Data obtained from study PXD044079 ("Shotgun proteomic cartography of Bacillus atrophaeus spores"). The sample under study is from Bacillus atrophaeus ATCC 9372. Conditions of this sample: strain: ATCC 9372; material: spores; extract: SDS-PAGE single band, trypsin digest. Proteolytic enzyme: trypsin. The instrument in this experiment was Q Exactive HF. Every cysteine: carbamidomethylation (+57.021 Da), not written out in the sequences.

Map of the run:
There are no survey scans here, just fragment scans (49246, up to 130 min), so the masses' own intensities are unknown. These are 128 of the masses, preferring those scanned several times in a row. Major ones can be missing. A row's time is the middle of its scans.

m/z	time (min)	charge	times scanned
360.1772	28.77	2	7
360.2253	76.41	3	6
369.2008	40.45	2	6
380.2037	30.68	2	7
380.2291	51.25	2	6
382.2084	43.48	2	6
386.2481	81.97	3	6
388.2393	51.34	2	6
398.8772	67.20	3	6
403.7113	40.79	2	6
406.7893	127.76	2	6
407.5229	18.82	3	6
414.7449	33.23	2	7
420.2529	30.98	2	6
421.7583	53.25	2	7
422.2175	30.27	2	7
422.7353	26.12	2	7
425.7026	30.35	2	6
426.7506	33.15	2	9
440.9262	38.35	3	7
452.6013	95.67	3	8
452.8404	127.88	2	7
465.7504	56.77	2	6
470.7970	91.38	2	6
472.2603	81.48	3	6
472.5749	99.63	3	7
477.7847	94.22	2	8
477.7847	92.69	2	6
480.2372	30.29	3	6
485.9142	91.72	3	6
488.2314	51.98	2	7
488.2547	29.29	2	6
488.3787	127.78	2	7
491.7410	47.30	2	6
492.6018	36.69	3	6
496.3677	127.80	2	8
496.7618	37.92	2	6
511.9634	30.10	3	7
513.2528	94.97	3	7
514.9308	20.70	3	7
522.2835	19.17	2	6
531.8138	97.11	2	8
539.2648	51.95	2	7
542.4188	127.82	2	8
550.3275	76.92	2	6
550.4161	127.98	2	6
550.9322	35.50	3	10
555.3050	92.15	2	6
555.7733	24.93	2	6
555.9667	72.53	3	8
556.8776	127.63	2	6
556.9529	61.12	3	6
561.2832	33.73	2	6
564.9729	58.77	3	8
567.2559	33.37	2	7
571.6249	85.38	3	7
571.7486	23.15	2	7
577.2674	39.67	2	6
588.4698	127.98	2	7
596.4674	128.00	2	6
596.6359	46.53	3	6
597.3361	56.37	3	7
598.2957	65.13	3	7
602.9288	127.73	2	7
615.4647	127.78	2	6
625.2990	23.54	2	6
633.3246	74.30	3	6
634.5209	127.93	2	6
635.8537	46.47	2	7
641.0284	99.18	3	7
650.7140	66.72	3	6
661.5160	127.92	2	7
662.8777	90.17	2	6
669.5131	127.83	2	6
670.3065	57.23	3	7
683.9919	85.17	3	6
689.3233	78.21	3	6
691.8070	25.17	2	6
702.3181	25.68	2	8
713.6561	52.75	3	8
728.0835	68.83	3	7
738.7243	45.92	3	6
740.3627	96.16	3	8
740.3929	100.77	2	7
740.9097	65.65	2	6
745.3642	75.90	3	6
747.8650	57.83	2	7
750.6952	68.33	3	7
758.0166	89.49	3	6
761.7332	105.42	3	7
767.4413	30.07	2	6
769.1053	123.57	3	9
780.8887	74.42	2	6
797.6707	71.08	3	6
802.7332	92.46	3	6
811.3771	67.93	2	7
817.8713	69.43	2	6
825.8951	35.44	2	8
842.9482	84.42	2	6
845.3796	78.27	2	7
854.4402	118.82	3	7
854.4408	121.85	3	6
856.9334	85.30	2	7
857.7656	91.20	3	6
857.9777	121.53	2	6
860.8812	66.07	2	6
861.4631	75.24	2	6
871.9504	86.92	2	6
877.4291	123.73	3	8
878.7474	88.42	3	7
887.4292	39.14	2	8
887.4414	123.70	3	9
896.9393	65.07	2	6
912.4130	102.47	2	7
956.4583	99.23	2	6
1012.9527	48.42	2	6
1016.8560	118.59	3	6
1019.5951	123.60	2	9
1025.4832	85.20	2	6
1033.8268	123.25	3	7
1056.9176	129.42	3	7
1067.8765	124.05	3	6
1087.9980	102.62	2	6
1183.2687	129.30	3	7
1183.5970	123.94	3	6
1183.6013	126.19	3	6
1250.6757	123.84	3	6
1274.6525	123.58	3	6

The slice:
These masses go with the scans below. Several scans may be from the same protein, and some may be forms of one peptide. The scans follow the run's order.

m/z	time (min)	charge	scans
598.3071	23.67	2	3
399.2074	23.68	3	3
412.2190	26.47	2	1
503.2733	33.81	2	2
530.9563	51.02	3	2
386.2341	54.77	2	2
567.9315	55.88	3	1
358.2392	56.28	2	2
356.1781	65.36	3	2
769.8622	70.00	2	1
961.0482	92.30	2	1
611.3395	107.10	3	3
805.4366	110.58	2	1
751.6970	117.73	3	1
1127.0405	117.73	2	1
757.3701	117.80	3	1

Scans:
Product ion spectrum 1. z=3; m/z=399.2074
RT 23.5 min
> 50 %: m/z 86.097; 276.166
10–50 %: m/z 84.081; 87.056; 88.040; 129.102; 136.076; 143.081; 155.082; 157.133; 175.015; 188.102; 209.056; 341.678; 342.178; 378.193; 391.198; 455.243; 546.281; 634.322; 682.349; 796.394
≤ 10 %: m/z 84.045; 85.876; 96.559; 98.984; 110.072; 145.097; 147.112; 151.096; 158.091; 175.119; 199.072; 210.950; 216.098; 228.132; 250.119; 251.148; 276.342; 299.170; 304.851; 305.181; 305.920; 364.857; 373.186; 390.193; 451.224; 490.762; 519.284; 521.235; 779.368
Annotation: 84.081 imm K-NH3; 86.097 imm L/I; 87.056 a_1+; 88.040 imm D; 136.076 imm Y; 158.091 y_1-NH3+; 175.119 y_1+; 188.102 a_2+; 199.072 b_2-NH3+; 216.098 b_2+; 228.132 int IN; 276.166 y_2+; 299.170 int AIN; 341.678 y_5++; 373.186 y_3-H2O+; 390.193 y_6-NH3++; 391.198 y_3+; 455.243 y_7++; 490.762 y_8++; 519.284 y_4+; 521.235 int NYKD; 682.349 y_5+; 779.368 y_6-NH3+; 796.394 y_6+
Assignment: NTAINYKDTR
Est. probability: 0.99
Alternatives: none in contention

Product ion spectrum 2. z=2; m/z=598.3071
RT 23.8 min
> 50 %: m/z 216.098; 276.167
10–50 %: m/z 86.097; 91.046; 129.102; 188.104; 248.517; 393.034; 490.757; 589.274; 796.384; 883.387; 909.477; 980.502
Same neutral mass as scan 1, at another charge and at about the same time. Shared peaks include that scan's b_2+, y_2+, y_6+ and y_8++.
Annotation: 86.097 imm L/I; 188.104 a_2+; 216.098 b_2+; 276.167 y_2+; 490.757 y_8++; 796.384 y_6+; 909.477 y_7+; 980.502 y_8+
Assignment: NTAINYKDTR
Est. probability: 0.90
Alternatives: none in contention

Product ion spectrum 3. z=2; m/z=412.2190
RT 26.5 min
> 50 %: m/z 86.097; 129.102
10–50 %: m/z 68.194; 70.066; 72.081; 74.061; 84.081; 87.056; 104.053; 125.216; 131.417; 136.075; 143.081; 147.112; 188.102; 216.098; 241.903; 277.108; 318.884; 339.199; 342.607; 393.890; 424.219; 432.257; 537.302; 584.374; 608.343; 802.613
Against scan 1, the neutral mass is about 372.18 Da lighter. Recurring here: that scan's b_2+. Moved by the same mass: scan 1's y_4+ to 147.112 (y_1+ here), y_6+ to 424.219 (y_3+ here).
Annotation: 74.061 imm T; 84.081 imm K-NH3; 86.097 imm L/I; 87.056 a_1+; 129.102 y_1-H2O+; 136.075 imm Y; 147.112 y_1+; 188.102 a_2+; 216.098 b_2+; 424.219 y_3+; 537.302 y_4+; 608.343 y_5+
Assignment: NTAINYK
Est. probability: 0.98
Alternatives: none in contention

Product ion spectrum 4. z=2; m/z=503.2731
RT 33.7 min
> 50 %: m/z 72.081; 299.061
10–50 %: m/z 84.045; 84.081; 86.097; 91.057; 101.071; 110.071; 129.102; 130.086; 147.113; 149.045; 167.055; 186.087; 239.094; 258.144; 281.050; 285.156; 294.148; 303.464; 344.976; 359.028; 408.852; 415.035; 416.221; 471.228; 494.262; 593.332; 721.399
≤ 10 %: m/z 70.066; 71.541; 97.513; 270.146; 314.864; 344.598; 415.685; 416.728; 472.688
Annotation: 72.081 imm V; 84.045 imm Q-NH3; 84.081 imm K-NH3; 86.097 imm L/I; 101.071 imm Q; 129.102 a_2+; 130.086 y_1-NH3+; 147.113 y_1+; 285.156 b_3+; 294.148 y_2+; 416.221 y_7-H2O++; 494.262 y_4+; 593.332 y_5+; 721.399 y_6+
Assignment: VGQQVSLM[Oxidation]K
Est. probability: 0.99
Alternatives: none in contention

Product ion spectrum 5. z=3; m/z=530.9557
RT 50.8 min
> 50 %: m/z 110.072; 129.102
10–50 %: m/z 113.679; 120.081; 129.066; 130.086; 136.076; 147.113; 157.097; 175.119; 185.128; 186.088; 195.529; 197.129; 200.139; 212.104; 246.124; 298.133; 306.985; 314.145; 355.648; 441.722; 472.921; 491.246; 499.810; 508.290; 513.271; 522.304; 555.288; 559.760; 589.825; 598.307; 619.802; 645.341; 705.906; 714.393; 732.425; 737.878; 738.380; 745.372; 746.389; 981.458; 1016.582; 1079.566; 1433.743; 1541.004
Annotation: 129.102 a_2+; 130.086 y_1-NH3+; 147.113 y_1+; 157.097 b_2+; 200.139 y_2-H2O+; 246.124 y_5++; 314.145 int GQQ; 491.246 y_5+; 589.825 y_11++; 645.341 y_12-NH3++; 714.393 y_14-CH4SO++; 732.425 y_7+; 737.878 y_14-NH3++; 746.389 y_14++; 1079.566 y_10+
Assignment: VGQQVSLM[Oxidation]KLDGTAK
Est. probability: 0.99
Alternatives: none in contention

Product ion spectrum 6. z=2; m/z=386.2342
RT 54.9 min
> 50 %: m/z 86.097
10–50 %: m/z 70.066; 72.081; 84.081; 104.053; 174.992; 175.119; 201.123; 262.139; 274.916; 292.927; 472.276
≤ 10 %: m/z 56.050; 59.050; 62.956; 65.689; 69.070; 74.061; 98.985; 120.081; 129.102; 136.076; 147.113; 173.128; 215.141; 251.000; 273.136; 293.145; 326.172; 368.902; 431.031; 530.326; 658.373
Annotation: 70.066 imm P; 72.081 imm V; 84.081 imm K-NH3; 86.097 imm L/I; 129.102 y_1-H2O+; 147.113 y_1+; 173.128 a_2+; 201.123 b_2+; 262.139 y_2+; 326.172 int PLD; 472.276 y_4+; 658.373 y_6+
Assignment: ISVPLDK
Est. probability: 0.99
Alternatives: none in contention

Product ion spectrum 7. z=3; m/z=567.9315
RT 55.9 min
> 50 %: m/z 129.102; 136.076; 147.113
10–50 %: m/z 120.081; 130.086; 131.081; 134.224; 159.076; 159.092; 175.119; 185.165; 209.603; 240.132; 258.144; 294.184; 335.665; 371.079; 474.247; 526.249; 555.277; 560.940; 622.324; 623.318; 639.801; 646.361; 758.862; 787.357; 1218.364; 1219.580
Annotation: none made
Assignment: no peptide assigned

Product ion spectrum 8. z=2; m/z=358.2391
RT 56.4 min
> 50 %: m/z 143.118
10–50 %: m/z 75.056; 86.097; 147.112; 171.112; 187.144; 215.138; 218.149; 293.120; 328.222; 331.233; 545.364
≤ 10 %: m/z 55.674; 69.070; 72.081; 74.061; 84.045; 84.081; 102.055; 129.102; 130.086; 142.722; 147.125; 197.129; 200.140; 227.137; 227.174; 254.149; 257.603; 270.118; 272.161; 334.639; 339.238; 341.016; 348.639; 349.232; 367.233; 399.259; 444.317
Annotation: 74.061 imm T; 84.081 imm K-NH3; 86.097 imm L/I; 129.102 y_1-H2O+; 130.086 y_1-NH3+; 143.118 a_2+; 147.112 y_1+; 171.112 b_2+; 187.144 int IT-CO; 197.129 int IT-H2O; 200.140 y_2-H2O+; 215.138 int IT; 218.149 y_2+; 227.174 int IL; 254.149 b_3-H2O+; 272.161 b_3+; 328.222 int ITI; 331.233 y_3+; 349.232 parent-H2O++; 367.233 b_4-H2O+; 399.259 int TILA; 444.317 y_4+; 545.364 y_5+
Assignment: GITILAK
Est. probability: 0.99
Alternatives: none in contention

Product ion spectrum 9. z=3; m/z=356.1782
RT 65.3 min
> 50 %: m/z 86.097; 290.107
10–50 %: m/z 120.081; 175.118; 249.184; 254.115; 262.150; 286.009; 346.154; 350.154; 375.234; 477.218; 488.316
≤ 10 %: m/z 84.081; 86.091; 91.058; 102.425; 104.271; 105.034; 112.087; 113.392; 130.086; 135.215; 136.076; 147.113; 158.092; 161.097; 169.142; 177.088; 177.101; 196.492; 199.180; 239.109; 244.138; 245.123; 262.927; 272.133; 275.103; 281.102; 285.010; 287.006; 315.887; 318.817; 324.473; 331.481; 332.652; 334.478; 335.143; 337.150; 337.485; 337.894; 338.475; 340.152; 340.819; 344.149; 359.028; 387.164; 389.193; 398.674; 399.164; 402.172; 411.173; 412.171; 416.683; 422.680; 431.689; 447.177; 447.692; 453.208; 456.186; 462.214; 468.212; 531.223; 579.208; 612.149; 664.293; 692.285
Annotation: none made
Assignment: no reliable match

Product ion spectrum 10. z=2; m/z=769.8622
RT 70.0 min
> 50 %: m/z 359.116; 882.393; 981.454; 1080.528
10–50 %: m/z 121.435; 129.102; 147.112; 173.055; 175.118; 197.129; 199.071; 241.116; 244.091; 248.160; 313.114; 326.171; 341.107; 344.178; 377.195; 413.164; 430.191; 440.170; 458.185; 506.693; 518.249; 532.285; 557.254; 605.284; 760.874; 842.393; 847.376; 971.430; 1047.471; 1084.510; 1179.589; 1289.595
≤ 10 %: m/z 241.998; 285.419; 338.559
Annotation: 129.102 y_1-H2O+; 147.112 y_1+; 248.160 y_2+; 430.191 a_4+; 440.170 b_4-H2O+; 458.185 b_4+
Assignment: QEAEQKAVEM[Oxidation]MTK
Est. probability: 0.25
Alternatives: QEAEQKAVEMM[Oxidation]TK (prob. 0.20)

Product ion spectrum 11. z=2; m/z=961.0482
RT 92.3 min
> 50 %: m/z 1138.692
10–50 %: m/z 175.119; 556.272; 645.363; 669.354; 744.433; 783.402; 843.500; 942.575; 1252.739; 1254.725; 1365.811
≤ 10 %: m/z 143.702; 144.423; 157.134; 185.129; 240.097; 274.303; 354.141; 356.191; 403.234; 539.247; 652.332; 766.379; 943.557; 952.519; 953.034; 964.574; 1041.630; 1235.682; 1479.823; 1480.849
Annotation: 157.134 a_2+; 175.119 y_1+; 185.129 b_2+; 356.191 int QNL; 403.234 y_3+; 539.247 b_5-NH3+; 556.272 b_5+; 645.363 y_5+; 652.332 b_6-NH3+; 669.354 b_6+; 744.433 y_6+; 766.379 b_7-NH3+; 783.402 b_7+; 843.500 y_7+; 942.575 y_8+; 952.519 parent-NH3++; 1041.630 y_9+; 1138.692 y_10+; 1252.739 y_11+; 1365.811 y_12+
Assignment: ALEQNLNPVVVVNKIDR
Est. probability: 0.99
Alternatives: none in contention

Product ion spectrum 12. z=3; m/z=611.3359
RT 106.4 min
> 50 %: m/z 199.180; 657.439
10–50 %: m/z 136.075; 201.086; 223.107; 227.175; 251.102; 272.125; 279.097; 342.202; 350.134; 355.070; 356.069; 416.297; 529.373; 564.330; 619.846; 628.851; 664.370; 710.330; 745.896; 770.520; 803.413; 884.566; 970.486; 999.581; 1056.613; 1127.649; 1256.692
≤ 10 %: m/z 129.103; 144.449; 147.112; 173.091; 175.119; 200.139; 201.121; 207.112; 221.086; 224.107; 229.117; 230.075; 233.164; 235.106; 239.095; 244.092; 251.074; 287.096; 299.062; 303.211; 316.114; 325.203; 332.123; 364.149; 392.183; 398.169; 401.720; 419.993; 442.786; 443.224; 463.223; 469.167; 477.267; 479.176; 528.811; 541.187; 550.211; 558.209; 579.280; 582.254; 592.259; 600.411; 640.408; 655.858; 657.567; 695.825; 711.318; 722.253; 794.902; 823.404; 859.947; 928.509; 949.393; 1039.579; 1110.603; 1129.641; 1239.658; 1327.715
Annotation: none made
Assignment: not identified

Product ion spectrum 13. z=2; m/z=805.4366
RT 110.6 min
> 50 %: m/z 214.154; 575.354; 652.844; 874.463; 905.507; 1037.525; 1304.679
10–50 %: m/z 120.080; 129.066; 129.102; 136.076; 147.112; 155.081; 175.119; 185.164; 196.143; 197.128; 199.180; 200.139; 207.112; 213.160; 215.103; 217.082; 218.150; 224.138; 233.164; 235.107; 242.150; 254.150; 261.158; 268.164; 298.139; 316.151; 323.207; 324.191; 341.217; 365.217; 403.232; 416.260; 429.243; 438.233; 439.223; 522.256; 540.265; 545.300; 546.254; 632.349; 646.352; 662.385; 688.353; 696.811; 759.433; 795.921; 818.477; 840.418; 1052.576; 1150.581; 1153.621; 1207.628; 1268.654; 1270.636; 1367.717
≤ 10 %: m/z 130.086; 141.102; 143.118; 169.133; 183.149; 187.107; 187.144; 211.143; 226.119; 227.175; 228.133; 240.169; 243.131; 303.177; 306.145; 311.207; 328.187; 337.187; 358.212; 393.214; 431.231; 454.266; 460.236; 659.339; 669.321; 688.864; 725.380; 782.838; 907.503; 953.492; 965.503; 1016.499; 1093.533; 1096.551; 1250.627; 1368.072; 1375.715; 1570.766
Annotation: none made
Assignment: no reliable match

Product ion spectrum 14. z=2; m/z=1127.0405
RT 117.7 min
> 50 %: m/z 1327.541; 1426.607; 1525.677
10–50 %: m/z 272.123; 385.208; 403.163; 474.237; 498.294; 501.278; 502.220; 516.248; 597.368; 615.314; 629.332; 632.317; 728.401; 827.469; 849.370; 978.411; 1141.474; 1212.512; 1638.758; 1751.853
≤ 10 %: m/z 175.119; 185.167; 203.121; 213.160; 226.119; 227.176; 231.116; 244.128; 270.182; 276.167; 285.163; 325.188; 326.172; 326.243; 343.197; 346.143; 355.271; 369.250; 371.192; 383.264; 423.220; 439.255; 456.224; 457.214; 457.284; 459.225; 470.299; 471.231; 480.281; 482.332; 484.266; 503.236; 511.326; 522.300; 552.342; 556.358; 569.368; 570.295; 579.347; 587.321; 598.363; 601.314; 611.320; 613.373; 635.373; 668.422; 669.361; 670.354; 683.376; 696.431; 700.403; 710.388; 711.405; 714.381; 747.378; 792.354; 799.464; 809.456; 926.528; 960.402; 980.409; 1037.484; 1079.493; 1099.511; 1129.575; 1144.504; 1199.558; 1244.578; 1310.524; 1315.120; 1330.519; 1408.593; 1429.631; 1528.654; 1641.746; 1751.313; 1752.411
Annotation: 175.119 y_1+; 203.121 a_2+; 213.160 int VL; 226.119 int PQ; 227.176 int LL; 231.116 b_2+; 270.182 int GVL; 272.123 int VDG; 276.167 y_2+; 326.243 int VLL; 346.143 b_3+; 371.192 int VDGV; 383.264 int GVLL; 385.208 int DGVL; 403.163 b_4+; 501.278 y_4+; 587.321 a_6+; 615.314 b_6+; 632.317 y_5+; 700.403 a_7+; 710.388 b_7-H2O+; 728.401 b_7+; 792.354 y_6+; 809.456 b_8-H2O+; 827.469 b_8+; 849.370 y_7+; 960.402 y_8-H2O+; 978.411 y_8+; 1141.474 y_9+; 1212.512 y_10+; 1310.524 y_11-NH3+; 1327.541 y_11+; 1408.593 y_12-H2O+; 1426.607 y_12+; 1525.677 y_13+; 1638.758 y_14+; 1751.853 y_15+
Assignment: MVDGVLLVVDAYEGCMPQTR
Est. probability: 0.99
Alternatives: none in contention

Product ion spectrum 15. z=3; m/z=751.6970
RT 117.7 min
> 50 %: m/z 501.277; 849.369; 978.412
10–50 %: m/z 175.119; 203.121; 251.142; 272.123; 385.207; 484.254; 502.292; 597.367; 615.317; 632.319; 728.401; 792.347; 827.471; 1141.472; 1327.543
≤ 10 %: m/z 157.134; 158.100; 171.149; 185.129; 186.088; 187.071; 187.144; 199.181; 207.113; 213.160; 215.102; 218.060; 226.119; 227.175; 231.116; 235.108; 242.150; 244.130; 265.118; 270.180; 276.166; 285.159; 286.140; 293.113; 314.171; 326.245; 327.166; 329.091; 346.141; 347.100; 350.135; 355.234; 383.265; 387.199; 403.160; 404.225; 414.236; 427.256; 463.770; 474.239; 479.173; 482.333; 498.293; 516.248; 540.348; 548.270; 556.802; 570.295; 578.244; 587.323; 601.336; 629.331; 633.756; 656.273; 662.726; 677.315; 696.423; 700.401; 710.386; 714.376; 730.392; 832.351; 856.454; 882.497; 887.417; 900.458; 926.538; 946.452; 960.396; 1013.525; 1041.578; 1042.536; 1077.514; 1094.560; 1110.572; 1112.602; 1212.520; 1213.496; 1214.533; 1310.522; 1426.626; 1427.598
The same neutral mass as scan 14, in a different charge state and at about the same time. The peaks in common include that scan's y_4+, y_5+, y_6+, y_7+, y_8+, y_9+, y_10+ and y_11+.
Annotation: 175.119 y_1+; 187.071 int DA; 199.181 int LL-CO; 203.121 a_2+; 207.113 int AY-CO; 213.160 int VL; 215.102 int VD; 218.060 int GC; 226.119 int PQ; 227.175 int LL; 231.116 b_2+; 235.108 int AY; 251.142 y_4++; 265.118 int YE-CO; 270.180 int GVL; 272.123 int VDG; 276.166 y_2+; 286.140 int VDA; 293.113 int YE; 314.171 int VVD; 326.245 int VLL; 327.166 int PQT; 329.091 int EGC-H2O; 346.141 b_3+; 347.100 int EGC; 350.135 int DAY; 383.265 int GVLL; 385.207 int DGVL; 387.199 y_3-NH3+; 403.160 b_4+; 404.225 y_3+; 427.256 int LVVD; 484.254 y_4-NH3+; 501.277 y_4+; 587.323 a_6+; 615.317 b_6+; 632.319 y_5+; 700.401 a_7+; 710.386 b_7-H2O+; 728.401 b_7+; 792.347 y_6+; 827.471 b_8+; 832.351 y_7-NH3+; 849.369 y_7+; 926.538 b_9+; 960.396 y_8-H2O+; 978.412 y_8+; 1112.602 b_11+; 1141.472 y_9+; 1212.520 y_10+; 1310.522 y_11-NH3+; 1327.543 y_11+
Assignment: MVDGVLLVVDAYEGCMPQTR
Est. probability: 0.98
Alternatives: none in contention

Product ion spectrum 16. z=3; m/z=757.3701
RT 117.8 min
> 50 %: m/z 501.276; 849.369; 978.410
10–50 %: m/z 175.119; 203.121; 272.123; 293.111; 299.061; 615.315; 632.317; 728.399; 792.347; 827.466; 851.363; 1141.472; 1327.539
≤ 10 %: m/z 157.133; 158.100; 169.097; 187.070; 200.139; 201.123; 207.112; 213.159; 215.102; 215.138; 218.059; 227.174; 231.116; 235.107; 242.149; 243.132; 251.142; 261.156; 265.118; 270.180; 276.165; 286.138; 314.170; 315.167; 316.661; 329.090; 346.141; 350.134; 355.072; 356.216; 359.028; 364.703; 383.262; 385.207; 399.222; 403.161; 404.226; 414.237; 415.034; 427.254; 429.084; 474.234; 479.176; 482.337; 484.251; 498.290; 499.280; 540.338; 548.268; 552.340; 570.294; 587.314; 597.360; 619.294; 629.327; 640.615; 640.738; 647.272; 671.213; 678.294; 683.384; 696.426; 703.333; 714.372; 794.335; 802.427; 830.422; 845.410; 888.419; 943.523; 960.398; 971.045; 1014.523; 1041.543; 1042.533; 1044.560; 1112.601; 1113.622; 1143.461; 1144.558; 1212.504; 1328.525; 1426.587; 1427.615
Annotation: 175.119 y_1+; 187.070 int DA; 207.112 int AY-CO; 213.159 int VL; 215.102 int VD; 218.059 int GC; 227.174 int LL; 235.107 int AY; 251.142 y_4++; 265.118 int YE-CO; 270.180 int GVL; 272.123 int VDG; 276.165 y_2+; 286.138 int VDA; 293.111 int YE; 314.170 int VVD; 316.661 y_5++; 350.134 int DAY; 383.262 int GVLL; 385.207 int DGVL; 404.226 y_3+; 427.254 int LVVD; 479.176 int DAYE; 484.251 y_4-NH3+; 501.276 y_4+; 632.317 y_5+; 792.347 y_6+; 849.369 y_7+; 960.398 y_8-H2O+; 978.410 y_8+; 1141.472 y_9+; 1212.504 y_10+; 1327.539 y_11+
Assignment: M[Oxidation]VDGVLLVVDAYEGCMPQTR at M+1
Est. probability: 0.90
Alternatives: none in contention

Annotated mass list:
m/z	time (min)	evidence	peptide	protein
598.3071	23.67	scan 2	NTAINYKDTR	bipA
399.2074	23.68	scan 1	NTAINYKDTR	bipA
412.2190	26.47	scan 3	NTAINYK	bipA
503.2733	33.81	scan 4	VGQQVSLM[Oxidation]K	bipA
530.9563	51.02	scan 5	VGQQVSLM[Oxidation]KLDGTAK	bipA
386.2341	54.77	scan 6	ISVPLDK	Peptidyl-prolyl cis-trans isomerase (A0ABM5LW02)
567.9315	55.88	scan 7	unassigned	-
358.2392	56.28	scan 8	GITILAK	bipA
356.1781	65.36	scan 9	unassigned	-
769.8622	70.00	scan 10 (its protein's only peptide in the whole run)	QEAEQKAVEM[Oxidation]MTK (only a guess)	ABC-type multidrug transporter, ATPase component, putative (A0ABN3Z9K4), if the peptide is right (rests on one peptide)
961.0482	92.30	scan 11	ALEQNLNPVVVVNKIDR	bipA
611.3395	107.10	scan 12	unassigned	-
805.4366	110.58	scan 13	unassigned	-
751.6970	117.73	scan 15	MVDGVLLVVDAYEGCMPQTR	bipA
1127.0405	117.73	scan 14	MVDGVLLVVDAYEGCMPQTR	bipA
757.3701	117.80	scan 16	M[Oxidation]VDGVLLVVDAYEGCMPQTR at M+1	bipA

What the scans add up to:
- Scans 1, 2, 3, 4, 5, 8, 11, 14, 15 and 16: 7 peptides of Large ribosomal subunit assembly factor BipA (bipA, A0ABM5LW21). These scans cover residues 55-71, 93-112, 118-134 and 235-249 of its 612 residues.